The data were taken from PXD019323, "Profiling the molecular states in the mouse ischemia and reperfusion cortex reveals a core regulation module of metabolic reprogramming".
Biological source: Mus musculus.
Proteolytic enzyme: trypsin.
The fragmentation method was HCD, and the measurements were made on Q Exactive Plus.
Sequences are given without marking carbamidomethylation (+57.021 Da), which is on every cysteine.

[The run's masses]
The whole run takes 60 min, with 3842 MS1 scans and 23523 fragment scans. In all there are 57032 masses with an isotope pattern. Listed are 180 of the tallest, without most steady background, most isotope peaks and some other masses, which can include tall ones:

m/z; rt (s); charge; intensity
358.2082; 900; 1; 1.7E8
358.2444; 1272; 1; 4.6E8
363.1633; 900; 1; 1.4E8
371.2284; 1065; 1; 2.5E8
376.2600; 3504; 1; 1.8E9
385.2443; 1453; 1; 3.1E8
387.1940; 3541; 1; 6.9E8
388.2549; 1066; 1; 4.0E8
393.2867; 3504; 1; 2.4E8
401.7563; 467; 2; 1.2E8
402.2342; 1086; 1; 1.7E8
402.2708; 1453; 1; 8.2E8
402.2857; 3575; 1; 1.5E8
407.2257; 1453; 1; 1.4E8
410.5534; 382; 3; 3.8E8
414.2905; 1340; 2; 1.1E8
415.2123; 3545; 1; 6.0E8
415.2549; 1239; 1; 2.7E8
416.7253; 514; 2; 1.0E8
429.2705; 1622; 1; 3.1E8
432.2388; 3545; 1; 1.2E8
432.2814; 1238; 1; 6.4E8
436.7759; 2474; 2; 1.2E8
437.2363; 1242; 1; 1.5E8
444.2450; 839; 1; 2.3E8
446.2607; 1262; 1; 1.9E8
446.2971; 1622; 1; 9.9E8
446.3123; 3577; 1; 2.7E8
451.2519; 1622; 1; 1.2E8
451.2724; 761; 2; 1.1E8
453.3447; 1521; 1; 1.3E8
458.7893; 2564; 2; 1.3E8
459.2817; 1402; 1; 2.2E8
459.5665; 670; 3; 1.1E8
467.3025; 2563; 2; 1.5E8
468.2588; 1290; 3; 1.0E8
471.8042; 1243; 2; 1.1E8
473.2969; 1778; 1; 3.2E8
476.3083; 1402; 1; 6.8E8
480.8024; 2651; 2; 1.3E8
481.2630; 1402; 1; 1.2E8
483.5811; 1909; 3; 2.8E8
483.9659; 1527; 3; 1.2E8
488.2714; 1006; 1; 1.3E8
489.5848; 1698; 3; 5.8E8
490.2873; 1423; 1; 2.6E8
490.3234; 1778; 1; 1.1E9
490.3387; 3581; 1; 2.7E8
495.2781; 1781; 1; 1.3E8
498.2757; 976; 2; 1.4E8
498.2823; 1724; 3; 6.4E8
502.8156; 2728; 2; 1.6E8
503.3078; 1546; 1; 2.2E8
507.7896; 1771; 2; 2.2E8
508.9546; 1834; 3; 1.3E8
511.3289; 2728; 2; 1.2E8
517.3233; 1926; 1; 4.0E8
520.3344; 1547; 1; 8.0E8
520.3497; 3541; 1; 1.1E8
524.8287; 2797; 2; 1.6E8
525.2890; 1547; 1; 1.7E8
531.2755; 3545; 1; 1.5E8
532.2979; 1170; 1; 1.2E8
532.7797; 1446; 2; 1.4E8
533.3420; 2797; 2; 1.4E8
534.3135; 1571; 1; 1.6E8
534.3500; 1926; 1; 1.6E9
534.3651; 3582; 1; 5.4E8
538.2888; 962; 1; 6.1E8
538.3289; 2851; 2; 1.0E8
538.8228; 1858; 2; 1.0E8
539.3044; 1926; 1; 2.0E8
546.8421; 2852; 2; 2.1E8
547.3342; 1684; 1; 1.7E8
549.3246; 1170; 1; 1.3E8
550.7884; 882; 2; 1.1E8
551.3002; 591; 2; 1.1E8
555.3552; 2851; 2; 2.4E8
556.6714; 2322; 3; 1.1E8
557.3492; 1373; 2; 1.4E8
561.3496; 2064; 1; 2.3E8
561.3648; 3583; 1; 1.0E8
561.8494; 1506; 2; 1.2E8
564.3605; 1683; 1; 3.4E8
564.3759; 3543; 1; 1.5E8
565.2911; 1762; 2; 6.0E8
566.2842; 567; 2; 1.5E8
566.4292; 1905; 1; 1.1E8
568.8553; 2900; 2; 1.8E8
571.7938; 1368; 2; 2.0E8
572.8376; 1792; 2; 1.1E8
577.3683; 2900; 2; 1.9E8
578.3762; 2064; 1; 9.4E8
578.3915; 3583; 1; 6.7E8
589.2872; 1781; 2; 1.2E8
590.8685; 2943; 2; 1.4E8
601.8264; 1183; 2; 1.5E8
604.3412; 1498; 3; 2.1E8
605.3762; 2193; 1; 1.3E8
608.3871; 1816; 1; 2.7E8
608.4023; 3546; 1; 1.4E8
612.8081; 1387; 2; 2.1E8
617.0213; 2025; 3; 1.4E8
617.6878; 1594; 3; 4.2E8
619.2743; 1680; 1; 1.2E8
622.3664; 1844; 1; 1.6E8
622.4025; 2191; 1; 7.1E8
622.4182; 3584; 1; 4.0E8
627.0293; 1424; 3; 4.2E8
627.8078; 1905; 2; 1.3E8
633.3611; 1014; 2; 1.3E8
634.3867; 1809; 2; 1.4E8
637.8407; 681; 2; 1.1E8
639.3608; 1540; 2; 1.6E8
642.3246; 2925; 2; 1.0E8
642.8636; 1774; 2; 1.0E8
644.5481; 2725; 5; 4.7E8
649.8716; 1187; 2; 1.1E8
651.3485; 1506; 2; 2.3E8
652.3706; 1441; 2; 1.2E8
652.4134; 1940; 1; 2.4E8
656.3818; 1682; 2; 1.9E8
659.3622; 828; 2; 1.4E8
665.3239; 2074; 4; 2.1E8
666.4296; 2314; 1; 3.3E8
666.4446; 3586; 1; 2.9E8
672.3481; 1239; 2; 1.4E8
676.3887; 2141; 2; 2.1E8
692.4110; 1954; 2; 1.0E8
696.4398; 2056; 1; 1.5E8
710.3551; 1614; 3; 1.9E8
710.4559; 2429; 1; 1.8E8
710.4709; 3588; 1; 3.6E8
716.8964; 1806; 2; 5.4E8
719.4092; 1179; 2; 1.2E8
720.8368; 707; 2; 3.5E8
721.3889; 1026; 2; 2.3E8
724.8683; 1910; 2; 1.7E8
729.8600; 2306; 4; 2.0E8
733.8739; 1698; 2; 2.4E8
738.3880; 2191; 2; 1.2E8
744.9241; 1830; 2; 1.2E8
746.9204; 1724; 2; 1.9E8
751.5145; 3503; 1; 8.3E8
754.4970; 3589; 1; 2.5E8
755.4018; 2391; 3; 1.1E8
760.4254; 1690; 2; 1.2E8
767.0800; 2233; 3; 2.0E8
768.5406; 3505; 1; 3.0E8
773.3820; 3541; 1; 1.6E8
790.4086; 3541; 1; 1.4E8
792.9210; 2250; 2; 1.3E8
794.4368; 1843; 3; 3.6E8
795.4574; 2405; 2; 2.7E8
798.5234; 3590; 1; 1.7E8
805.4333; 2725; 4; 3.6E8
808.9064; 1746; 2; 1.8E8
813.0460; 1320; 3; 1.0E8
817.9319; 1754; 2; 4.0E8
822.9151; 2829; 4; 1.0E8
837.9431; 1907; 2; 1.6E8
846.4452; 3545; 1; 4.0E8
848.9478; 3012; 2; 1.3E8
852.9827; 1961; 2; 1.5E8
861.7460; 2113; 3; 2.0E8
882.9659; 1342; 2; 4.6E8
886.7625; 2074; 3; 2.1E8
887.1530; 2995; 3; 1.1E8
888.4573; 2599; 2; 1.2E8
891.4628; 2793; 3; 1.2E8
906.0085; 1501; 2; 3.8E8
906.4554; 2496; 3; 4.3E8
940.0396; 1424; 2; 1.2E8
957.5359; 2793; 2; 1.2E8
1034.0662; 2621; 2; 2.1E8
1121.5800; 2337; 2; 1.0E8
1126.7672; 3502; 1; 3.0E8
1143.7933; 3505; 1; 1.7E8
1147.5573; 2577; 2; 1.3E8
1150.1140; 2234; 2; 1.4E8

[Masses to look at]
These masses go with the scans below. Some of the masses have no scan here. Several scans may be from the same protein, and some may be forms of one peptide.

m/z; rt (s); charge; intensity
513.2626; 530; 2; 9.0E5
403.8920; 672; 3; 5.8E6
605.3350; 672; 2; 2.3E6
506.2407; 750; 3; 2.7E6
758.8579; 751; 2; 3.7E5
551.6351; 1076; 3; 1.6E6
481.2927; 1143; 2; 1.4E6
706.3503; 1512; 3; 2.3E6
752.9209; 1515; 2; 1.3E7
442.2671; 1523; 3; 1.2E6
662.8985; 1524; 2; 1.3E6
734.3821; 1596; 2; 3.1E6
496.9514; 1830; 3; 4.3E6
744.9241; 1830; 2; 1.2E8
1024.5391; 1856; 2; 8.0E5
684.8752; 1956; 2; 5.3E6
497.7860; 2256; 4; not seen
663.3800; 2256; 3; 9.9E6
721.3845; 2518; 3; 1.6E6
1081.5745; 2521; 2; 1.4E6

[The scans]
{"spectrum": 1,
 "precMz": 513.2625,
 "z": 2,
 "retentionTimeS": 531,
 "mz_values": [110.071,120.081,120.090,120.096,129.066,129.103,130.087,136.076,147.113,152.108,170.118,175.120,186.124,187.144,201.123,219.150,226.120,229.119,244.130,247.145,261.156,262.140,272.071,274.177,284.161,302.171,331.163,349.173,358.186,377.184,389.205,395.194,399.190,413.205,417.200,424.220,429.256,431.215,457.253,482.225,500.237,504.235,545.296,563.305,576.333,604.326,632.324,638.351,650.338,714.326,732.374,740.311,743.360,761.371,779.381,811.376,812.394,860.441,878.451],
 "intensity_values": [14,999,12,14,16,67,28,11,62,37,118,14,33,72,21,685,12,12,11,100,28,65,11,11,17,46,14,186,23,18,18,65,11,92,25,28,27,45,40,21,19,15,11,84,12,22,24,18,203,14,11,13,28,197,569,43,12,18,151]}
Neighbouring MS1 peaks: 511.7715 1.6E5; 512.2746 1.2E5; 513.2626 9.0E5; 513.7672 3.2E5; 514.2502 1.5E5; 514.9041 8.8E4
ID: FVESK[hydroxyisobutyryl]SDK, 90%
Ions assigned: y1 at 147.113 | y2 at 262.140 | y3 at 349.173 | y4 at 563.305 | y5 at 650.338 | y6 at 779.381 | y7 at 878.451 | b2 at 247.145 | y1-H2O at 129.103 | y1-NH3 at 130.087 | y2-H2O at 244.130 | y3-H2O at 331.163 | y4-H2O at 545.296 | y5-H2O at 632.324 | y6-H2O at 761.371 | y7-H2O at 860.441 | y7-NH3++ at 431.215 | a2 at 219.150 | int. VE-CO at 201.123 | int. VE at 229.119 | int. SK[hydroxyisobutyryl]-CO at 274.177 | int. SK[hydroxyisobutyryl]-H2O at 284.161 | int. SK[hydroxyisobutyryl] at 302.171 | int. SK[hydroxyisobutyryl]S at 389.205 | int. K[hydroxyisobutyryl]SD-H2O at 399.190 | int. K[hydroxyisobutyryl]SD at 417.200 | int. SK[hydroxyisobutyryl]SD at 504.235 | F immonium at 120.081

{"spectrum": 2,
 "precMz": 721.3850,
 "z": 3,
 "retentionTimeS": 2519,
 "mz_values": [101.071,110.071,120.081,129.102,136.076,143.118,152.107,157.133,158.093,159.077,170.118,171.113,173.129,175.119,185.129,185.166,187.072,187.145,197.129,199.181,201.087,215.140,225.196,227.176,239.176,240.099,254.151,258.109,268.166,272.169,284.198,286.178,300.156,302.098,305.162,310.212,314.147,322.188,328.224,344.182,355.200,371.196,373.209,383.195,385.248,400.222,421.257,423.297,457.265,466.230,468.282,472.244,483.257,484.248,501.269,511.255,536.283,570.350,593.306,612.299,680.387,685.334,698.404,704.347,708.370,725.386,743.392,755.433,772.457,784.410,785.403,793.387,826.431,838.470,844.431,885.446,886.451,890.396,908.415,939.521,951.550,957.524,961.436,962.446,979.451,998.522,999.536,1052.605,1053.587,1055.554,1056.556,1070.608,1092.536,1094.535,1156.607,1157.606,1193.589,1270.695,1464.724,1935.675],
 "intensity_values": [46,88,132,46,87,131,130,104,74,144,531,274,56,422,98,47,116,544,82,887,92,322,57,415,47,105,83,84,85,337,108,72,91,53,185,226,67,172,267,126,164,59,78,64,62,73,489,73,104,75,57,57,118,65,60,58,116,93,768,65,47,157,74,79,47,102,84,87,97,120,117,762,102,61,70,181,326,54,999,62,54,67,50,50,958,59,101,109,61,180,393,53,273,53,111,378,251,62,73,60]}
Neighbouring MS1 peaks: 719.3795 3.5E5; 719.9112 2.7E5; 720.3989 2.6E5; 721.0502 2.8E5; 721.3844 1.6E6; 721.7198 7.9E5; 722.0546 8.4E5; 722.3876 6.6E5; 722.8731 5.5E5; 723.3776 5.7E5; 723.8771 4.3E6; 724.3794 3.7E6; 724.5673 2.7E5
ID: LITLEQGK[hydroxyisobutyryl]TLADAEGDVFR, 90%
Ions assigned: y1 at 175.119 | y2 at 322.188 | y3 at 421.257 | y4 at 536.283 | y5 at 593.306 | y7 at 793.387 | y8 at 908.415 | y9 at 979.451 | y10 at 1092.536 | y11 at 1193.589 | y13 at 1464.724 | b2 at 227.176 | b3 at 328.224 | b5 at 570.350 | b6 at 698.404 | b7 at 755.433 | b9 at 1070.608 | y1-NH3 at 158.093 | y2-NH3 at 305.162 | y8-H2O at 890.396 | y9-H2O at 961.436 | b3-H2O at 310.212 | b4-H2O at 423.297 | b8-H2O at 951.550 | b9-H2O at 1052.605 | b9-NH3 at 1053.587 | a2 at 199.181 | int. LA-CO at 157.133 | int. AD-CO at 159.077 | int. LA at 185.129 | int. AD at 187.072 | int. IT-CO at 187.145 | int. IT-H2O at 197.129 | int. AE at 201.087 | int. IT at 215.140 | int. EQ-H2O at 240.099 | int. EQ at 258.109 | int. TLA-H2O at 268.166 | int. TLA at 286.178 | int. LAD at 300.156 | int. EGD at 302.098 | int. TLE at 344.182 | int. GK[hydroxyisobutyryl]T-H2O at 355.200 | int. LEQ at 371.196 | int. GK[hydroxyisobutyryl]T at 373.209 | int. QGK[hydroxyisobutyryl] at 400.222 | int. ITLE at 457.265 | int. TLEQ at 472.244 | int. QGK[hydroxyisobutyryl]T at 501.269 | Q immonium at 101.071 | F immonium at 120.081 | y9-H2O isotope at 962.446

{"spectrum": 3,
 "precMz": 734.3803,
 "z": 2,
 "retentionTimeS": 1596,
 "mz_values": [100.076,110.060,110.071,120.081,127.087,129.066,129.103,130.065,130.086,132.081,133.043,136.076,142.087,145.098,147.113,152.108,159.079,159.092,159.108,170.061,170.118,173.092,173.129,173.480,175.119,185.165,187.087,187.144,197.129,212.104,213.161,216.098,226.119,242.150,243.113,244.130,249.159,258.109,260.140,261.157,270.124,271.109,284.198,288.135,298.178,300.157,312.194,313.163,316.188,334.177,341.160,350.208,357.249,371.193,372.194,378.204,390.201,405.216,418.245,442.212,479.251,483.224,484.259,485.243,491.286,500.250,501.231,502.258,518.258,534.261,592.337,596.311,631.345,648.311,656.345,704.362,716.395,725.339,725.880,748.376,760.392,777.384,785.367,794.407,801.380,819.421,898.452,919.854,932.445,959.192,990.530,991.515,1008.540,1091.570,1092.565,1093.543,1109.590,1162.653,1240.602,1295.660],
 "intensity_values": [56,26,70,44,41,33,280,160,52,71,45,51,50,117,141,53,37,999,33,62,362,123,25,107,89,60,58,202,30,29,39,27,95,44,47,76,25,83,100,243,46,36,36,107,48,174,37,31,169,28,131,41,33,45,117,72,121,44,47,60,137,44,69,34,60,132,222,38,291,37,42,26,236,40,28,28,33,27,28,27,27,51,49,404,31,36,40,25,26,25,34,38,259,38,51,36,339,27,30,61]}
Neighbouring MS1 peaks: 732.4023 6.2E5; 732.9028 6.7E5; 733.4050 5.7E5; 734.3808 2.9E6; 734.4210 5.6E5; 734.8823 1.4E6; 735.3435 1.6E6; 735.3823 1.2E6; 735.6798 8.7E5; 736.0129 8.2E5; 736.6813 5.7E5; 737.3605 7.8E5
ID: ATWTK[hydroxyisobutyryl]YIQENK, 90%
Ions assigned: y1 at 147.113 | y2 at 261.157 | y3 at 390.201 | y4 at 518.258 | y5 at 631.345 | y6 at 794.407 | y7 at 1008.540 | y8 at 1109.590 | y9 at 1295.660 | b2 at 173.092 | y1-H2O at 129.103 | y1-NH3 at 130.086 | y2-NH3 at 244.130 | y4-H2O at 500.250 | y4-NH3 at 501.231 | y6-NH3 at 777.384 | y7-H2O at 990.530 | y7-NH3 at 991.515 | y8-H2O at 1091.570 | y8-NH3 at 1092.565 | b3-H2O at 341.160 | b4-H2O at 442.212 | b5-H2O at 656.345 | a2 at 145.098 | int. IQ at 242.150 | int. QE at 258.109 | int. TW-CO at 260.140 | int. TW-H2O at 270.124 | int. TW at 288.135 | int. TK[hydroxyisobutyryl]-H2O at 298.178 | int. TK[hydroxyisobutyryl] at 316.188 | int. K[hydroxyisobutyryl]Y-CO at 350.208 | int. IQE at 371.193 | int. K[hydroxyisobutyryl]Y at 378.204 | int. YIQ at 405.216 | int. TK[hydroxyisobutyryl]Y at 479.251 | int. K[hydroxyisobutyryl]YI at 491.286 | int. YIQE at 534.261 | int. TK[hydroxyisobutyryl]YI at 592.337 | Y immonium at 136.076 | W immonium at 159.092

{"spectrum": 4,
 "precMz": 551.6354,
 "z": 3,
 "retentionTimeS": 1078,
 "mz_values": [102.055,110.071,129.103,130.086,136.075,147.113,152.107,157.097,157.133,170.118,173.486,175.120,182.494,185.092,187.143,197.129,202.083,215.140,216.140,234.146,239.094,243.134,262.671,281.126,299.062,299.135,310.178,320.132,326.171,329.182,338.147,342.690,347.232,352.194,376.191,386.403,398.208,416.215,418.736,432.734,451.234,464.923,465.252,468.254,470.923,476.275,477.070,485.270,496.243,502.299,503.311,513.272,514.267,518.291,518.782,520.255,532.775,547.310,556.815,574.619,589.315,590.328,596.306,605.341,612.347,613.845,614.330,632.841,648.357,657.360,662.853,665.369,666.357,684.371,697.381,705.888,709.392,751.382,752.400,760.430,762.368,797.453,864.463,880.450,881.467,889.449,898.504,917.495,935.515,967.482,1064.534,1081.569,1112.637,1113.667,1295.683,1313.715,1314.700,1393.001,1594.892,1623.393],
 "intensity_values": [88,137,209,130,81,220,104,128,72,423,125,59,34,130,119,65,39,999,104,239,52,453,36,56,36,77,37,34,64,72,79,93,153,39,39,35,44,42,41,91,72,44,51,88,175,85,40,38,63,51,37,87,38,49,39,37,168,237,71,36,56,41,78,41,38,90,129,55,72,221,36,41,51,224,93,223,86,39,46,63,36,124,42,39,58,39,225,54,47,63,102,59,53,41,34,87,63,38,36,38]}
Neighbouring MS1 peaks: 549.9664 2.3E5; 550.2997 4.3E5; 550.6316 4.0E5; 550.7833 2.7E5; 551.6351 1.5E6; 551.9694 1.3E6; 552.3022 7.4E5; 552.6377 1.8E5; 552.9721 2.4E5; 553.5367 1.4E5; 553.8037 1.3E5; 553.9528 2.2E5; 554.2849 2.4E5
ID: LEPSNK[hydroxyisobutyryl]TIHAELSK, 90%
Ions assigned: y1 at 147.113 | y2 at 234.146 | y3 at 347.232 | y4 at 476.275 | y5 at 547.310 | y6 at 684.371 | y6++ at 342.690 | y7 at 797.453 | y8 at 898.504 | y9 at 1112.637 | y9++ at 556.815 | y10++ at 613.845 | y11 at 1313.715 | y11++ at 657.360 | y12++ at 705.888 | y12+++ at 470.923 | b2 at 243.134 | b8++ at 485.270 | b10++ at 589.315 | y1-H2O at 129.103 | y1-NH3 at 130.086 | y6-H2O at 666.357 | y8-NH3 at 881.467 | y11-H2O at 1295.683 | y11-H2O++ at 648.357 | y12-NH3++ at 697.381 | a2 at 215.140 | int. PS-CO at 157.097 | int. PS at 185.092 | int. SN at 202.083 | int. PSN-H2O at 281.126 | int. PSN at 299.135 | int. NK[hydroxyisobutyryl] at 329.182 | int. HAE at 338.147 | int. SNK[hydroxyisobutyryl]-H2O at 398.208 | int. SNK[hydroxyisobutyryl] at 416.215 | int. IHAE at 451.234 | int. PSNK[hydroxyisobutyryl] at 513.272 | E immonium at 102.055 | H immonium at 110.071

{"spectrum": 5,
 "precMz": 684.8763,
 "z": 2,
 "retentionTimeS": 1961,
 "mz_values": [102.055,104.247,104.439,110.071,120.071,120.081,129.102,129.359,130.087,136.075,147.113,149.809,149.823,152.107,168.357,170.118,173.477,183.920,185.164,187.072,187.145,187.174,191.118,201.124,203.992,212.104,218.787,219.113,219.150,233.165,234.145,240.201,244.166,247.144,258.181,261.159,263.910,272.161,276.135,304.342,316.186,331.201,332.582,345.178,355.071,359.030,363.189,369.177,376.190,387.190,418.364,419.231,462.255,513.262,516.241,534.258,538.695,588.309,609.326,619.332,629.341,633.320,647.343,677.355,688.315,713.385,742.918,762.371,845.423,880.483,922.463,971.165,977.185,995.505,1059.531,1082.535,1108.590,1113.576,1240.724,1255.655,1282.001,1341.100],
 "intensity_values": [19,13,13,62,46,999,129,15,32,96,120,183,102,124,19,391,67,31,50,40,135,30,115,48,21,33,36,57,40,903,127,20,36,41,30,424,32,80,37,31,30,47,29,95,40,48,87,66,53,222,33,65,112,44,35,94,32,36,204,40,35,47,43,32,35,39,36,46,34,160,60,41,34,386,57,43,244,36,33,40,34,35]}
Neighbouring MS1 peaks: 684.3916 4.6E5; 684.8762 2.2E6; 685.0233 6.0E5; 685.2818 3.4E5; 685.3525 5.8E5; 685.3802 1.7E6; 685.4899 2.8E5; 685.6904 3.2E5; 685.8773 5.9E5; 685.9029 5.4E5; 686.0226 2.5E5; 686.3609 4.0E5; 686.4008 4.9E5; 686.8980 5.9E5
ID: LFIDGK[hydroxyisobutyryl]FVESK, 90%
Ions assigned: y1 at 147.113 | y2 at 234.145 | y3 at 363.189 | y4 at 462.255 | y5 at 609.326 | y7 at 880.483 | y8 at 995.505 | y9 at 1108.590 | y10 at 1255.655 | b2 at 261.159 | y1-H2O at 129.102 | y1-NH3 at 130.087 | y3-H2O at 345.178 | y10-H2O++ at 619.332 | a2 at 233.165 | int. FV-CO at 219.150 | int. GK[hydroxyisobutyryl]-CO at 244.166 | int. FV at 247.144 | int. GK[hydroxyisobutyryl] at 272.161 | int. FID at 376.190 | int. DGK[hydroxyisobutyryl] at 387.190 | int. GK[hydroxyisobutyryl]F at 419.231 | int. DGK[hydroxyisobutyryl]F at 534.258 | E immonium at 102.055 | F immonium at 120.081

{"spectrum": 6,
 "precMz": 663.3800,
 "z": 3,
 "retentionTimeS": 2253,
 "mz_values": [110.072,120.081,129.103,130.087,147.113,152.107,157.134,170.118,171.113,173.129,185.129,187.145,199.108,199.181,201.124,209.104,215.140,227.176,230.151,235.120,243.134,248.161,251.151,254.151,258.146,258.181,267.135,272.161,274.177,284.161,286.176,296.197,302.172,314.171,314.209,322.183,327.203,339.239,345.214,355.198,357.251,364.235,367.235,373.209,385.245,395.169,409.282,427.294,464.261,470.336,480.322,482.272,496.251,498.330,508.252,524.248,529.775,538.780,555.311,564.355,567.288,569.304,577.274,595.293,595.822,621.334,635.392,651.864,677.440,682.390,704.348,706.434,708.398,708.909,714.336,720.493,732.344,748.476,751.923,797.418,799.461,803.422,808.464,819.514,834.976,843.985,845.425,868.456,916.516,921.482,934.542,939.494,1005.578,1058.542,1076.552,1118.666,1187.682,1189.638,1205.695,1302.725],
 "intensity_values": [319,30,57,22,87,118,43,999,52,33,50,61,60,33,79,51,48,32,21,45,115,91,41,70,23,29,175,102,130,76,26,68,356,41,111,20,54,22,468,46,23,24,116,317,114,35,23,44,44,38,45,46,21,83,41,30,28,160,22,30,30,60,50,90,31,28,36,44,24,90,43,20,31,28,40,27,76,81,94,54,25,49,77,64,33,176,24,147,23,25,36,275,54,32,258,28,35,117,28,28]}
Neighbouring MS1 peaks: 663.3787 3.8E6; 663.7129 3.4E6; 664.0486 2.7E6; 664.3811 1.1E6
ID: SK[hydroxyisobutyryl]ALSLLLHAADISHPTK, 90%
Ions assigned: y1 at 147.113 | y2 at 248.161 | y3 at 345.214 | y4 at 482.272 | y5 at 569.304 | y6 at 682.390 | y7 at 797.418 | y8 at 868.456 | y9 at 939.494 | y10 at 1076.552 | y10++ at 538.780 | y11 at 1189.638 | y12 at 1302.725 | y12++ at 651.864 | y14++ at 751.923 | y15++ at 808.464 | y16++ at 843.985 | b2 at 302.172 | b3 at 373.209 | y1-H2O at 129.103 | y1-NH3 at 130.087 | y2-H2O at 230.151 | y3-H2O at 327.203 | y4-H2O at 464.261 | y9-H2O at 921.482 | y10-H2O at 1058.542 | y10-H2O++ at 529.775 | y15-H2O++ at 799.461 | y16-H2O++ at 834.976 | b2-H2O at 284.161 | b3-H2O at 355.198 | b5-H2O at 555.311 | a2 at 274.177 | int. AL-CO at 157.134 | int. PT-CO at 171.113 | int. LS-CO at 173.129 | int. AL at 185.129 | int. PT at 199.108 | int. LL-CO at 199.181 | int. LS at 201.124 | int. HA at 209.104 | int. LL at 227.176 | int. HP at 235.120 | int. LH at 251.151 | int. ALS-H2O at 254.151 | int. K[hydroxyisobutyryl]A-CO at 258.181 | int. ALS at 272.161 | int. K[hydroxyisobutyryl]A at 286.176 | int. LSL-H2O at 296.197 | int. LSL at 314.209 | int. LLH at 364.235 | int. ALSL at 385.245 | int. HAAD at 395.169 | int. LSLL at 427.294 | H immonium at 110.072

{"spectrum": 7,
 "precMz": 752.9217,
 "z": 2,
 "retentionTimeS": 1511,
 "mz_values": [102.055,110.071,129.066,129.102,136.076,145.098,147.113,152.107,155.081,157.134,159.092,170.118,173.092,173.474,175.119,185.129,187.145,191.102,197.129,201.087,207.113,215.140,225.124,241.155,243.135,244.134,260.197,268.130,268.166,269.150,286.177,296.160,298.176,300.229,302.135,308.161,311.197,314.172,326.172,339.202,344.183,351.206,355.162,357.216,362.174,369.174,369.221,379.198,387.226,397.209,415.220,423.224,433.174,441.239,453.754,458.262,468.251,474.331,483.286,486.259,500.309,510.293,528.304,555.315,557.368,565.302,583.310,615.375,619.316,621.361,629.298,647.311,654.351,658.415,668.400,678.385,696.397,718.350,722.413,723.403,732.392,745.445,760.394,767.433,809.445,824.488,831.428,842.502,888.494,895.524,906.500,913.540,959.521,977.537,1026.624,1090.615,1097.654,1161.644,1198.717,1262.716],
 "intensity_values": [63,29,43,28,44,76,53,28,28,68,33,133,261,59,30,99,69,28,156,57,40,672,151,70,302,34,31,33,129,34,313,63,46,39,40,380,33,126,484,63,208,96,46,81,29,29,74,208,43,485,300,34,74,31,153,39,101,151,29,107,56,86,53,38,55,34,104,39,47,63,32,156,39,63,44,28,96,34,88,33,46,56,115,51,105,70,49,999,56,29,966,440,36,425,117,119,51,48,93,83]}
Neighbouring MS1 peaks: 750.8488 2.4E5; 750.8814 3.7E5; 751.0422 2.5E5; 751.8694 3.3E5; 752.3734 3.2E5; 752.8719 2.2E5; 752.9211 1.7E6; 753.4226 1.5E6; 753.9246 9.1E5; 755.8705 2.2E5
ID: EITALAPSTM[Oxidation]K[hydroxyisobutyryl]IK, 90%
Ions assigned: y1 at 147.113 | y2 at 260.197 | y3 at 474.331 | y4 at 621.361 | y5 at 722.413 | y6 at 809.445 | y7 at 906.500 | y7++ at 453.754 | y8 at 977.537 | y9 at 1090.615 | y11 at 1262.716 | b2 at 243.135 | b3 at 344.183 | b4 at 415.220 | b5 at 528.304 | b7 at 696.397 | y1-H2O at 129.102 | y4-CH4SO at 557.368 | y5-CH4SO at 658.415 | y6-CH4SO at 745.445 | y7-CH4SO at 842.502 | y7-H2O at 888.494 | y8-CH4SO at 913.540 | y8-H2O at 959.521 | y9-CH4SO at 1026.624 | y10-CH4SO at 1097.654 | b2-H2O at 225.124 | b3-H2O at 326.172 | b4-H2O at 397.209 | b5-H2O at 510.293 | b7-H2O at 678.385 | a1 at 102.055 | a2 at 215.140 | a4 at 387.226 | a5 at 500.309 | a7 at 668.400 | int. TA-CO at 145.098 | int. TA-H2O at 155.081 | int. AL-CO at 157.134 | int. TA at 173.092 | int. AL at 185.129 | int. ITA-H2O at 268.166 | int. ITA at 286.177 | int. TALA at 357.216 | int. M[Oxidation]K[hydroxyisobutyryl] at 362.174 | int. PSTM[Oxidation] at 433.174 | int. PSTM[Oxidation]K[hydroxyisobutyryl] at 647.311 | int. PSTM[Oxidation]K[hydroxyisobutyryl]I at 760.394

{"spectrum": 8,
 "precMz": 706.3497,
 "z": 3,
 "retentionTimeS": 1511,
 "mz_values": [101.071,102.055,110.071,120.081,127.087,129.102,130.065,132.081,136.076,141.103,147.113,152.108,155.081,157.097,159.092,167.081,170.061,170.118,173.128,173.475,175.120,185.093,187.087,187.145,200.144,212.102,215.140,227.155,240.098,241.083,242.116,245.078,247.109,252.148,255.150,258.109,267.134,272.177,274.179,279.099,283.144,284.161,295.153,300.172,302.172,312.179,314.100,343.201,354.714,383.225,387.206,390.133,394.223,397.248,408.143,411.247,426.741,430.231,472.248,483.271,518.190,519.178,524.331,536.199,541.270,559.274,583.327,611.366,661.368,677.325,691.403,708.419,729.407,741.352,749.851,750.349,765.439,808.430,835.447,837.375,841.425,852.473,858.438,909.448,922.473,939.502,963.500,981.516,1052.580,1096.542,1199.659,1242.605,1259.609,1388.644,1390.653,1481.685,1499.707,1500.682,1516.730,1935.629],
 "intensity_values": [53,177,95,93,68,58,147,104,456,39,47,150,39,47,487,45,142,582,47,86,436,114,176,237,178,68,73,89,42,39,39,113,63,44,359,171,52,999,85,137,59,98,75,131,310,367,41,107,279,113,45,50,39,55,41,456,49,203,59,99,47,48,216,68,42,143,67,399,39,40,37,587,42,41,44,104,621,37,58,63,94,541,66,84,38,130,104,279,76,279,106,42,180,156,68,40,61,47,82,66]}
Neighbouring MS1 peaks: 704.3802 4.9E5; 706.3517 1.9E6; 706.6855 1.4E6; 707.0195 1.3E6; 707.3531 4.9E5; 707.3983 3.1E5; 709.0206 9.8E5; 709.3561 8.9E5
ID: WISK[hydroxyisobutyryl]QEYDESGPSIVHR, 90%
Ions assigned: y1 at 175.120 | y2 at 312.179 | y3 at 411.247 | y4 at 524.331 | y5 at 611.366 | y6 at 708.419 | y6++ at 354.714 | y7 at 765.439 | y7++ at 383.225 | y8 at 852.473 | y8++ at 426.741 | y9 at 981.516 | y10 at 1096.542 | y11 at 1259.609 | y12 at 1388.644 | y13 at 1516.730 | y15++ at 909.448 | b2 at 300.172 | b3 at 387.206 | b5 at 729.407 | b6 at 858.438 | y2-NH3 at 295.153 | y3-NH3 at 394.223 | y6-NH3 at 691.403 | y8-NH3 at 835.447 | y9-H2O at 963.500 | y13-NH3 at 1499.707 | y13-H2O++ at 749.851 | y13-NH3++ at 750.349 | b4-H2O at 583.327 | b6-NH3 at 841.425 | a2 at 272.177 | int. GP-CO at 127.087 | int. GP at 155.081 | int. PS-CO at 157.097 | int. PS-H2O at 167.081 | int. PS at 185.093 | int. QE-H2O at 240.098 | int. SGP at 242.116 | int. DE at 245.078 | int. QE at 258.109 | int. SK[hydroxyisobutyryl]-CO at 274.179 | int. YD at 279.099 | int. SK[hydroxyisobutyryl]-H2O at 284.161 | int. SK[hydroxyisobutyryl] at 302.172 | int. K[hydroxyisobutyryl]Q at 343.201 | int. EYD-H2O at 390.133 | int. PSIV at 397.248 | int. EYD at 408.143 | int. SK[hydroxyisobutyryl]Q at 430.231 | int. QEYD at 536.199 | int. SK[hydroxyisobutyryl]QE at 559.274 | Q immonium at 101.071 | E immonium at 102.055 | H immonium at 110.071 | Y immonium at 136.076 | W immonium at 159.092

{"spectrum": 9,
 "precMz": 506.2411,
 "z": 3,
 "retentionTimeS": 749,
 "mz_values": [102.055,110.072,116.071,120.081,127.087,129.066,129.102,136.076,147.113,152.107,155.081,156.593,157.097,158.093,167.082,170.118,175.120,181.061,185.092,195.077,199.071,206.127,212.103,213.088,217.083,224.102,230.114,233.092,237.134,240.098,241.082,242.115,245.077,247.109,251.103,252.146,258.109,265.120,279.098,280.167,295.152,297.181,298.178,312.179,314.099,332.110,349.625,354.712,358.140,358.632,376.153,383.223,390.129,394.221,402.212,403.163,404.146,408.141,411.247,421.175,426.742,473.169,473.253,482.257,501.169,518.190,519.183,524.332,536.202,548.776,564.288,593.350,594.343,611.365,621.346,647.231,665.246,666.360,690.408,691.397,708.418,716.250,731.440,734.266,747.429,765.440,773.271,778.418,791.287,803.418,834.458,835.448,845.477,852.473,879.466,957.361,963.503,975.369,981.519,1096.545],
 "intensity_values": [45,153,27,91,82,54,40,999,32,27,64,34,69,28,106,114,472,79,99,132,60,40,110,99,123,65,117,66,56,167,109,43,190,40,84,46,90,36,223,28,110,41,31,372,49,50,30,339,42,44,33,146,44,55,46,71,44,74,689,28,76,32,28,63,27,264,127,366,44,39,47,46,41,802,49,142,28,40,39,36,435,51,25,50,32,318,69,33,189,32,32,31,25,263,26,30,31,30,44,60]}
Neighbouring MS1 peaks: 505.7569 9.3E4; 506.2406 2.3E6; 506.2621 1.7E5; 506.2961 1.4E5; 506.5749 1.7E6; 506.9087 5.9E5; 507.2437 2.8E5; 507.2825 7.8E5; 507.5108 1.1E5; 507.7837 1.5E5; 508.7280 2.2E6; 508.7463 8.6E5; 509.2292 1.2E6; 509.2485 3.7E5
Against scan 8, the neutral mass is about 600.33 Da lighter. Shared peaks include that scan's y6, y6++, y7, y7++, y8, y8++, y9 and y10. Moved by the same mass: that scan's b6 to 258.109 (b2 here).
ID: QEYDESGPSIVHR, 99%
Ions assigned: y1 at 175.120 | y2 at 312.179 | y2++ at 156.593 | y3 at 411.247 | y3++ at 206.127 | y4 at 524.332 | y5 at 611.365 | y6 at 708.418 | y6++ at 354.712 | y7 at 765.440 | y7++ at 383.223 | y8 at 852.473 | y8++ at 426.742 | y9 at 981.519 | y10 at 1096.545 | y10++ at 548.776 | b2 at 258.109 | b3 at 421.175 | b4 at 536.202 | b5 at 665.246 | y1-NH3 at 158.093 | y2-NH3 at 295.152 | y3-NH3 at 394.221 | y5-H2O at 593.350 | y5-NH3 at 594.343 | y5-H2O++ at 297.181 | y6-H2O at 690.408 | y6-NH3 at 691.397 | y7-H2O at 747.429 | y8-H2O at 834.458 | y8-NH3 at 835.448 | y9-H2O at 963.503 | y9-H2O++ at 482.257 | b2-H2O at 240.098 | b2-NH3 at 241.082 | b3-H2O at 403.163 | b3-NH3 at 404.146 | b4-H2O at 518.190 | b5-H2O at 647.231 | b6-H2O at 734.266 | b7-H2O at 791.287 | b9-H2O at 975.369 | a2 at 230.114 | int. GP-CO at 127.087 | int. GP at 155.081 | int. PS-CO at 157.097 | int. PS-H2O at 167.082 | int. PS at 185.092 | int. ES-H2O at 199.071 | int. ES at 217.083 | int. SGP-H2O at 224.102 | int. VH at 237.134 | int. SGP at 242.115 | int. DE at 245.077 | int. YD-CO at 251.103 | int. YD at 279.098 | int. PSI-H2O at 280.167 | int. PSI at 298.178 | int. DES-H2O at 314.099 | int. DES at 332.110 | int. EYD-H2O at 390.129 | int. EYD at 408.141 | E immonium at 102.055 | H immonium at 110.072 | Y immonium at 136.076

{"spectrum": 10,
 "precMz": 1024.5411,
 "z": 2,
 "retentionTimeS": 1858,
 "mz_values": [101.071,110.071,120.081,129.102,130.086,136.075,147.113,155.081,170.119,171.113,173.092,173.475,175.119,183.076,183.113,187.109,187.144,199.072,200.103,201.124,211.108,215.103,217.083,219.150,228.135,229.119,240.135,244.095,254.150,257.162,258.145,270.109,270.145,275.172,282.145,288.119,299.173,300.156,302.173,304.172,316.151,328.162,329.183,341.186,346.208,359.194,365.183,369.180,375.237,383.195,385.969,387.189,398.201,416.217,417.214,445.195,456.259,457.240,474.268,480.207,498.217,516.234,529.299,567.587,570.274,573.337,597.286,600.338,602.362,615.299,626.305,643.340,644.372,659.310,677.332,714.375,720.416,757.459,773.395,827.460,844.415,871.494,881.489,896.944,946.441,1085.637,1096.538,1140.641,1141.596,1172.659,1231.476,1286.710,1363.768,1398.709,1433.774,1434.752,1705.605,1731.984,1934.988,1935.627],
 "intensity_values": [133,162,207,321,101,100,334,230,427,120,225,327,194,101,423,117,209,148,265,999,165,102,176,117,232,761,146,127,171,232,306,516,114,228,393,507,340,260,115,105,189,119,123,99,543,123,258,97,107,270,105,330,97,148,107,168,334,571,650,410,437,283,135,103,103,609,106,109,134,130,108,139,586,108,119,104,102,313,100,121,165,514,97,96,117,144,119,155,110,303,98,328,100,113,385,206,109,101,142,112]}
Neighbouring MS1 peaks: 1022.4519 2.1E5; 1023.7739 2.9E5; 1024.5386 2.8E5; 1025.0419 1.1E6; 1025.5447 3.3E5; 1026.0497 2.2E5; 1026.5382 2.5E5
ID: EVATDVFNSK[hydroxyisobutyryl]NLAVQAQK, 90%
Ions assigned: y1 at 147.113 | y2 at 275.172 | y3 at 346.208 | y4 at 474.268 | y5 at 573.337 | y6 at 644.372 | y7 at 757.459 | y8 at 871.494 | y9 at 1085.637 | y10 at 1172.659 | y11 at 1286.710 | y12 at 1433.774 | b2 at 229.119 | b3 at 300.156 | b5 at 516.234 | b6 at 615.299 | y1-H2O at 129.102 | y1-NH3 at 130.086 | y2-H2O at 257.162 | y2-NH3 at 258.145 | y3-NH3 at 329.183 | y4-H2O at 456.259 | y4-NH3 at 457.240 | b2-H2O at 211.108 | b3-H2O at 282.145 | b4-H2O at 383.195 | b5-H2O at 498.217 | b6-H2O at 597.286 | a2 at 201.124 | int. AT-H2O at 155.081 | int. VA at 171.113 | int. AT at 173.092 | int. DV-CO at 187.109 | int. TD-H2O at 199.072 | int. QA at 200.103 | int. DV at 215.103 | int. TD at 217.083 | int. NL at 228.135 | int. ATD-H2O at 270.109 | int. ATD at 288.119 | int. NLA at 299.173 | int. SK[hydroxyisobutyryl] at 302.173 | int. TDV at 316.151 | int. QAQ at 328.162 | int. VATD at 387.189 | int. NSK[hydroxyisobutyryl]-H2O at 398.201 | int. NSK[hydroxyisobutyryl] at 416.217 | int. SK[hydroxyisobutyryl]NL at 529.299 | Q immonium at 101.071 | F immonium at 120.081

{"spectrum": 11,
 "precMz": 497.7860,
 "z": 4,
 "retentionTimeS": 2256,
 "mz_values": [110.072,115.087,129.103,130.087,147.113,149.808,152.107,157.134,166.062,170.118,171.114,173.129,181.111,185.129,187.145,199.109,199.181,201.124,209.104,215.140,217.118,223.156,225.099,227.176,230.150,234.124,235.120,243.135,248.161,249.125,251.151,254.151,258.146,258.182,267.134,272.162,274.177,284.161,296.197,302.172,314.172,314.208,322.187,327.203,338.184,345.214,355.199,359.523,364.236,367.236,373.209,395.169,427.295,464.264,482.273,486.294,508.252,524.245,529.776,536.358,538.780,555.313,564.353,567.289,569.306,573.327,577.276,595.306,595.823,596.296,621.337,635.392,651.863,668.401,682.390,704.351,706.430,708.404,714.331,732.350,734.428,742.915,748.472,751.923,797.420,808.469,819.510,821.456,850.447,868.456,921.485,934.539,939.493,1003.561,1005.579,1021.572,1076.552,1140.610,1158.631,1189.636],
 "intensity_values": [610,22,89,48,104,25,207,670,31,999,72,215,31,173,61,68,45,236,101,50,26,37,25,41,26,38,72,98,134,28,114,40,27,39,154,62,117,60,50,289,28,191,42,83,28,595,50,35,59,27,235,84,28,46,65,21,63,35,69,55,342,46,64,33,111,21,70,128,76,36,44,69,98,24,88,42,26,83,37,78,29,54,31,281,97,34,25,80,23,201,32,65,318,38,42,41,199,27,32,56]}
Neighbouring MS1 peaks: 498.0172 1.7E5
Same neutral mass as scan 6, in a different charge state and at about the same time. Recurring here: that scan's y8, y9, y10, y10++, y11, y12++, y14++ and y15++.
ID: SK[hydroxyisobutyryl]ALSLLLHAADISHPTK, 90%
Ions assigned: y1 at 147.113 | y2 at 248.161 | y3 at 345.214 | y4 at 482.273 | y5 at 569.306 | y6 at 682.390 | y7 at 797.420 | y8 at 868.456 | y9 at 939.493 | y10 at 1076.552 | y10++ at 538.780 | y10+++ at 359.523 | y11 at 1189.636 | y12++ at 651.863 | y13++ at 708.404 | y14++ at 751.923 | y15++ at 808.469 | b2 at 302.172 | b3 at 373.209 | b4 at 486.294 | b5 at 573.327 | y1-H2O at 129.103 | y1-NH3 at 130.087 | y2-H2O at 230.150 | y3-H2O at 327.203 | y4-H2O at 464.264 | y8-H2O at 850.447 | y9-H2O at 921.485 | y10-H2O++ at 529.776 | y14-H2O++ at 742.915 | b2-H2O at 284.161 | b3-H2O at 355.199 | b5-H2O at 555.313 | b6-H2O at 668.401 | a2 at 274.177 | int. AL-CO at 157.134 | int. PT-CO at 171.114 | int. LS-CO at 173.129 | int. AL at 185.129 | int. PT at 199.109 | int. LL-CO at 199.181 | int. LS at 201.124 | int. HA at 209.104 | int. LH-CO at 223.156 | int. SH at 225.099 | int. LL at 227.176 | int. HP at 235.120 | int. LH at 251.151 | int. ALS-H2O at 254.151 | int. ALS at 272.162 | int. LSL-H2O at 296.197 | int. LSL at 314.208 | int. LHA at 322.187 | int. ISH at 338.184 | int. LLH at 364.236 | int. HAAD at 395.169 | int. LSLL at 427.295 | H immonium at 110.072

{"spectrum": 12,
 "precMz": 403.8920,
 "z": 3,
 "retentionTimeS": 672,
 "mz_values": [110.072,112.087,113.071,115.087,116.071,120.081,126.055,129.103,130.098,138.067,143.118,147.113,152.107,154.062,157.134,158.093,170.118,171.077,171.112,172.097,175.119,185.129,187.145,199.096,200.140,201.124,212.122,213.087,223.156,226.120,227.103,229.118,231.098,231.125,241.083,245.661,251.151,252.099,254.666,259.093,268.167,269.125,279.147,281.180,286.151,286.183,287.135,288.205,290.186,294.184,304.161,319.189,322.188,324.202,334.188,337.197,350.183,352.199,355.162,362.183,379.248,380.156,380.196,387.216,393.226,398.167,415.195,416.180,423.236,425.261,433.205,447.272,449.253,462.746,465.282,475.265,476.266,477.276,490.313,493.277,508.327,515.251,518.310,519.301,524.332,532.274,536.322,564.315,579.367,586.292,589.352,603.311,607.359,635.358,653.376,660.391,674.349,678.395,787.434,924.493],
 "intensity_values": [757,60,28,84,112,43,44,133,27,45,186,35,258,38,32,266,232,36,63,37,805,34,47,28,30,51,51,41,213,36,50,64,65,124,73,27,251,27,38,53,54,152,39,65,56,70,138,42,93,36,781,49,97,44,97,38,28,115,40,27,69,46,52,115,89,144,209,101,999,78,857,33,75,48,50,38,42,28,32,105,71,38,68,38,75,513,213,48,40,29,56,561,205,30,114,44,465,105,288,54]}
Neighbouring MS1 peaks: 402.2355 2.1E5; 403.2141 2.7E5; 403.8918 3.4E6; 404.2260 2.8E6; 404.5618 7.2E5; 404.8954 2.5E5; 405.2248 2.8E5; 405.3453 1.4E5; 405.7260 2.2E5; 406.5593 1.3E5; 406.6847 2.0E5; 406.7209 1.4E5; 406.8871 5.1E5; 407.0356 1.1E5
ID: AK[hydroxyisobutyryl]HLAAVEER, 90%
Ions assigned: y1 at 175.119 | y2 at 304.161 | y3 at 433.205 | y4 at 532.274 | y5 at 603.311 | y6 at 674.349 | y7 at 787.434 | y8 at 924.493 | y8++ at 462.746 | b3 at 423.236 | b3++ at 212.122 | b4 at 536.322 | b5 at 607.359 | b6 at 678.395 | y1-NH3 at 158.093 | y2-H2O at 286.151 | y2-NH3 at 287.135 | y3-H2O at 415.195 | y3-NH3 at 416.180 | y4-NH3 at 515.251 | b2-H2O at 268.167 | b4-H2O at 518.310 | b5-H2O at 589.352 | b6-H2O at 660.391 | a4 at 508.327 | a5 at 579.367 | int. AV-CO at 143.118 | int. LA-CO at 157.134 | int. AV at 171.112 | int. LA at 185.129 | int. VE-CO at 201.124 | int. HL-CO at 223.156 | int. VE at 229.118 | int. EE-CO at 231.098 | int. EE-H2O at 241.083 | int. HL at 251.151 | int. EE at 259.093 | int. HLA at 322.188 | int. K[hydroxyisobutyryl]H-CO at 324.202 | int. K[hydroxyisobutyryl]H at 352.199 | int. HLAA at 393.226 | int. K[hydroxyisobutyryl]HL at 465.282 | H immonium at 110.072 | R-NH3 immonium at 112.087

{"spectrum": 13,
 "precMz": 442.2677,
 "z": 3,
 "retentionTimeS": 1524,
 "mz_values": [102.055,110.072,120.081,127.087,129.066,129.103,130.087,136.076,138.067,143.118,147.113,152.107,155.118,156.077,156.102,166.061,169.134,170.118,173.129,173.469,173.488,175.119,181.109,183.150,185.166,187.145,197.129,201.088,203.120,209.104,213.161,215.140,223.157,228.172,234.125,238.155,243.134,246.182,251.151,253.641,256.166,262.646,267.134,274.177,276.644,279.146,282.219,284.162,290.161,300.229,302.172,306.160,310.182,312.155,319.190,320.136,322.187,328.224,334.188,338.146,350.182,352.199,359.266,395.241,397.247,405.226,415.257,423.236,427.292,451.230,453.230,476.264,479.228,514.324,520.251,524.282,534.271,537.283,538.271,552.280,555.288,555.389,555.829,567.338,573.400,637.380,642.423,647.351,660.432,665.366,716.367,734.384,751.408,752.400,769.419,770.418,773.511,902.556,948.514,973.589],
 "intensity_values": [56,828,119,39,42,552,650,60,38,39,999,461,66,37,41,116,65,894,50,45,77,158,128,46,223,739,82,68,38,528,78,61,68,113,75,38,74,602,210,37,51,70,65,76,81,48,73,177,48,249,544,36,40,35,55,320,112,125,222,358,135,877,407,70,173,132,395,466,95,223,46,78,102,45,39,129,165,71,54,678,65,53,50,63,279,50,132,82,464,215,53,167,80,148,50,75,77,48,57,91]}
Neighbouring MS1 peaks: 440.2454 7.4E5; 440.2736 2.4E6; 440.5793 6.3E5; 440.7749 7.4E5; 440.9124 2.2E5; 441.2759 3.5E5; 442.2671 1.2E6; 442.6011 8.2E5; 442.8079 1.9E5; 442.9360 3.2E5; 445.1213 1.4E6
ID: TIHAELSK[hydroxyisobutyryl]LVK, 90%
Ions assigned: y1 at 147.113 | y2 at 246.182 | y3 at 359.266 | y4 at 573.400 | y5 at 660.432 | y6 at 773.511 | y7 at 902.556 | y8 at 973.589 | y9++ at 555.829 | b2 at 215.140 | b3 at 352.199 | b4 at 423.236 | b5 at 552.280 | b5++ at 276.644 | b6 at 665.366 | b7 at 752.400 | y1-H2O at 129.103 | y1-NH3 at 130.087 | y2-H2O at 228.172 | y4-H2O at 555.389 | y5-H2O at 642.423 | b2-H2O at 197.129 | b3-H2O at 334.188 | b4-H2O at 405.226 | b5-H2O at 534.271 | b6-H2O at 647.351 | b7-H2O at 734.384 | b8-H2O at 948.514 | a2 at 187.145 | a4 at 395.241 | a5 at 524.282 | int. HA-CO at 181.109 | int. LV-CO at 185.166 | int. AE at 201.088 | int. HA at 209.104 | int. LV at 213.161 | int. IH-CO at 223.157 | int. EL at 243.134 | int. IH at 251.151 | int. SK[hydroxyisobutyryl]-CO at 274.177 | int. SK[hydroxyisobutyryl]-H2O at 284.162 | int. K[hydroxyisobutyryl]L-CO at 300.229 | int. SK[hydroxyisobutyryl] at 302.172 | int. HAE-H2O at 320.136 | int. IHA at 322.187 | int. K[hydroxyisobutyryl]L at 328.224 | int. HAE at 338.146 | int. LSK[hydroxyisobutyryl]-H2O at 397.247 | int. LSK[hydroxyisobutyryl] at 415.257 | int. K[hydroxyisobutyryl]LV at 427.292 | int. IHAE at 451.230 | int. SK[hydroxyisobutyryl]LV at 514.324 | E immonium at 102.055 | H immonium at 110.072

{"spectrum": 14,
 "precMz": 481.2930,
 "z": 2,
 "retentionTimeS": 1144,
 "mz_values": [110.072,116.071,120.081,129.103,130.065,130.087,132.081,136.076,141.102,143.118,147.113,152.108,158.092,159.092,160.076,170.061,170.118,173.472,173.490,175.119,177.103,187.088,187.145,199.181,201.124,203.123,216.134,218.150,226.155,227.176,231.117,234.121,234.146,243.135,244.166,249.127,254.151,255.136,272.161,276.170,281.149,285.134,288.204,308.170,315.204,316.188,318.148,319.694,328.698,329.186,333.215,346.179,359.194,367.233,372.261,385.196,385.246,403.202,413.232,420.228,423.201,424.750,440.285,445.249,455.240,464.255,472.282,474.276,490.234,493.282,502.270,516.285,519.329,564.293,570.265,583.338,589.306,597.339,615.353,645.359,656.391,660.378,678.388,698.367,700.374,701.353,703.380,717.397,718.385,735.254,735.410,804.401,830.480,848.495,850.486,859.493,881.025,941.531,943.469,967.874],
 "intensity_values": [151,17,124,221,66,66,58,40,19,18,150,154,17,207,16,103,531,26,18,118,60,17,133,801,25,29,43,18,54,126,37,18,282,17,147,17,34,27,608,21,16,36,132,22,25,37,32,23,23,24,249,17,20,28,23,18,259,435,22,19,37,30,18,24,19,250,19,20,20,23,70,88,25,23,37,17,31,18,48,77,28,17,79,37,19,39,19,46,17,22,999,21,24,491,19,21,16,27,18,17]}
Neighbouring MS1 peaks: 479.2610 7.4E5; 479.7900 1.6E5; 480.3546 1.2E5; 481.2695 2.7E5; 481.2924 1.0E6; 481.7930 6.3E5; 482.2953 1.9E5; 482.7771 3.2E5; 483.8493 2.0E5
ID: ILGK[hydroxyisobutyryl]MVSK, 90%
Ions assigned: y1 at 147.113 | y2 at 234.146 | y3 at 333.215 | y4 at 464.255 | y5 at 678.388 | y6 at 735.410 | y7 at 848.495 | y7++ at 424.750 | b2 at 227.176 | y1-H2O at 129.103 | y1-NH3 at 130.087 | y2-H2O at 216.134 | y3-H2O at 315.204 | y3-NH3 at 316.188 | y5-H2O at 660.378 | y6-H2O at 717.397 | y6-NH3 at 718.385 | y7-H2O at 830.480 | a2 at 199.181 | int. MV-CO at 203.123 | int. MV at 231.117 | int. GK[hydroxyisobutyryl]-CO at 244.166 | int. GK[hydroxyisobutyryl] at 272.161 | int. MVS at 318.148 | int. K[hydroxyisobutyryl]M at 346.179 | int. LGK[hydroxyisobutyryl] at 385.246 | int. GK[hydroxyisobutyryl]M at 403.202 | int. K[hydroxyisobutyryl]MV at 445.249 | int. GK[hydroxyisobutyryl]MV at 502.270 | int. LGK[hydroxyisobutyryl]M at 516.285

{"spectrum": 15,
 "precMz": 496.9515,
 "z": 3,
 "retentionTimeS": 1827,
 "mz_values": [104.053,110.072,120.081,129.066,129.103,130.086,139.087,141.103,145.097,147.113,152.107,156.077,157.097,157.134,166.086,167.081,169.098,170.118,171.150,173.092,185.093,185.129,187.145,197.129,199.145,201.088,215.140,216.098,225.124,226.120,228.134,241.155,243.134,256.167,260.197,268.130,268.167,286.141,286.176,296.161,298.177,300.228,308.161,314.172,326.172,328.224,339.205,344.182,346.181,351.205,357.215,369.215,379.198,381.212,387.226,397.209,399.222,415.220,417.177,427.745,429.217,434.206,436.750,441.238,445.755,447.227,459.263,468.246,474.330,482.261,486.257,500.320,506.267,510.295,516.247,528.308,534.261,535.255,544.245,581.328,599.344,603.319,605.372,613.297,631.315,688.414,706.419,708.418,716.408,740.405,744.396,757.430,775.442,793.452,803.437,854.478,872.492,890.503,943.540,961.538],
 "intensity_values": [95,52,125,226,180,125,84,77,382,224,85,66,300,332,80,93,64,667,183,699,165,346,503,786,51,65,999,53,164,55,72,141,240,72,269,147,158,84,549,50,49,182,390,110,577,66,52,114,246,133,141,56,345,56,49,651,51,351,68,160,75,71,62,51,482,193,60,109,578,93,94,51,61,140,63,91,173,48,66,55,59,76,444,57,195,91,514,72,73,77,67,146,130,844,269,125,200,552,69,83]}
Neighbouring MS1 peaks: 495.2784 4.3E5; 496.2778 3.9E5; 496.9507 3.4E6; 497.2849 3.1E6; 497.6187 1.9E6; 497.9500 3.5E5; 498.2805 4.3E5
Relative to scan 7, this peptide measures about 16.00 Da lighter. The peaks in common include that scan's b2, b3, b4, b5, y1, y2 and y3. Moved by the same mass, divided by the ion's charge: scan 7's y4 to 605.372, y5 to 706.419, y6 to 793.452, y7 to 890.503, y7++ to 445.755.
ID: EITALAPSTMK[hydroxyisobutyryl]IK, 90%
Ions assigned: y1 at 147.113 | y2 at 260.197 | y3 at 474.330 | y4 at 605.372 | y5 at 706.419 | y6 at 793.452 | y7 at 890.503 | y7++ at 445.755 | y8 at 961.538 | b2 at 243.134 | b3 at 344.182 | b4 at 415.220 | b5 at 528.308 | b6 at 599.344 | y1-H2O at 129.103 | y1-NH3 at 130.086 | y5-H2O at 688.414 | y6-H2O at 775.442 | y7-H2O at 872.492 | y7-H2O++ at 436.750 | b2-H2O at 225.124 | b3-H2O at 326.172 | b4-H2O at 397.209 | b5-H2O at 510.295 | b6-H2O at 581.328 | a2 at 215.140 | a4 at 387.226 | int. AP-CO at 141.103 | int. TA-CO at 145.097 | int. PS-CO at 157.097 | int. AL-CO at 157.134 | int. PS-H2O at 167.081 | int. AP at 169.098 | int. TA at 173.092 | int. PS at 185.093 | int. AL at 185.129 | int. ALA at 256.167 | int. PST-H2O at 268.130 | int. ITA-H2O at 268.167 | int. PST at 286.141 | int. ITA at 286.176 | int. K[hydroxyisobutyryl]I-CO at 300.228 | int. K[hydroxyisobutyryl]I at 328.224 | int. MK[hydroxyisobutyryl] at 346.181 | int. TALA at 357.215 | int. LAPS at 369.215 | int. TMK[hydroxyisobutyryl]-H2O at 429.217 | int. TMK[hydroxyisobutyryl] at 447.227 | int. MK[hydroxyisobutyryl]I at 459.263 | int. STMK[hydroxyisobutyryl] at 534.261 | int. PSTMK[hydroxyisobutyryl] at 631.315 | int. PSTMK[hydroxyisobutyryl]I at 744.396 | M immonium at 104.053

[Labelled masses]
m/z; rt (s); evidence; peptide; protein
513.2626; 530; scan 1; FVESK[hydroxyisobutyryl]SDK; Aldh6a1
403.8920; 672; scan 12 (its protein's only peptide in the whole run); AK[hydroxyisobutyryl]HLAAVEER; Smarcc1 (or a close relative) (rests on one peptide)
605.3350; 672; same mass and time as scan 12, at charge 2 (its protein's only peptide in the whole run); AK[hydroxyisobutyryl]HLAAVEER; Smarcc1 (or a close relative) (rests on one peptide)
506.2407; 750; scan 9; QEYDESGPSIVHR; Actg1 (or a close relative)
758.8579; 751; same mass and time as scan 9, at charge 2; QEYDESGPSIVHR; Actg1 (or a close relative)
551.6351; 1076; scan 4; LEPSNK[hydroxyisobutyryl]TIHAELSK; Fkbp8
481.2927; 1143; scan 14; ILGK[hydroxyisobutyryl]MVSK; Tnfaip8
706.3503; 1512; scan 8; WISK[hydroxyisobutyryl]QEYDESGPSIVHR; Actg1 (or a close relative)
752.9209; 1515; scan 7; EITALAPSTM[Oxidation]K[hydroxyisobutyryl]IK; Actg1 (or a close relative)
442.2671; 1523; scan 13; TIHAELSK[hydroxyisobutyryl]LVK; Fkbp8
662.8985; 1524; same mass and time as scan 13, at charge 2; TIHAELSK[hydroxyisobutyryl]LVK; Fkbp8
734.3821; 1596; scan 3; ATWTK[hydroxyisobutyryl]YIQENK; Pde1b
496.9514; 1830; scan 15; EITALAPSTMK[hydroxyisobutyryl]IK; Actg1 (or a close relative)
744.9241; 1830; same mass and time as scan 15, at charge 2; EITALAPSTMK[hydroxyisobutyryl]IK; Actg1 (or a close relative)
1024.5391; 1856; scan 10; EVATDVFNSK[hydroxyisobutyryl]NLAVQAQK; Tnfaip8
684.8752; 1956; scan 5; LFIDGK[hydroxyisobutyryl]FVESK; Aldh6a1
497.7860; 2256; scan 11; SK[hydroxyisobutyryl]ALSLLLHAADISHPTK; Pde1b
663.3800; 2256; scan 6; SK[hydroxyisobutyryl]ALSLLLHAADISHPTK; Pde1b
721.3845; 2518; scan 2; LITLEQGK[hydroxyisobutyryl]TLADAEGDVFR; Aldh6a1
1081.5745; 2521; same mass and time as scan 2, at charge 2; LITLEQGK[hydroxyisobutyryl]TLADAEGDVFR; Aldh6a1

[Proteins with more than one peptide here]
- Scans 1, 2 and 5: 3 peptides of Methylmalonate-semialdehyde/malonate-semialdehyde dehydrogenase [acylating], mitochondrial (Aldh6a1, Q9EQ20). These scans cover residues 42-55 and 122-140 of its 535 residues.
- Scans 3, 6 and 11: 2 peptides of Dual specificity calcium/calmodulin-dependent 3',5'-cyclic nucleotide phosphodiesterase 1B (Pde1b, Q01065). These scans cover residues 358-375 and 482-492 of its 535 residues.
- Scans 4 and 13: 2 peptides of Peptidyl-prolyl cis-trans isomerase FKBP8 (Fkbp8, O35465). These scans cover residues 325-341 of its 402 residues.
- Scans 7, 8, 9 and 15: 3 peptides of Actin, cytoplasmic 2 (Actg1, P63260). These scans cover residues 316-328 and 356-372 of its 375 residues. Each could also come from a close relative.
- Scans 10 and 14: 2 peptides of Tumor necrosis factor alpha-induced protein 8 (Tnfaip8, Q921Z5). These scans cover residues 10-27 and 29-36 of its 198 residues.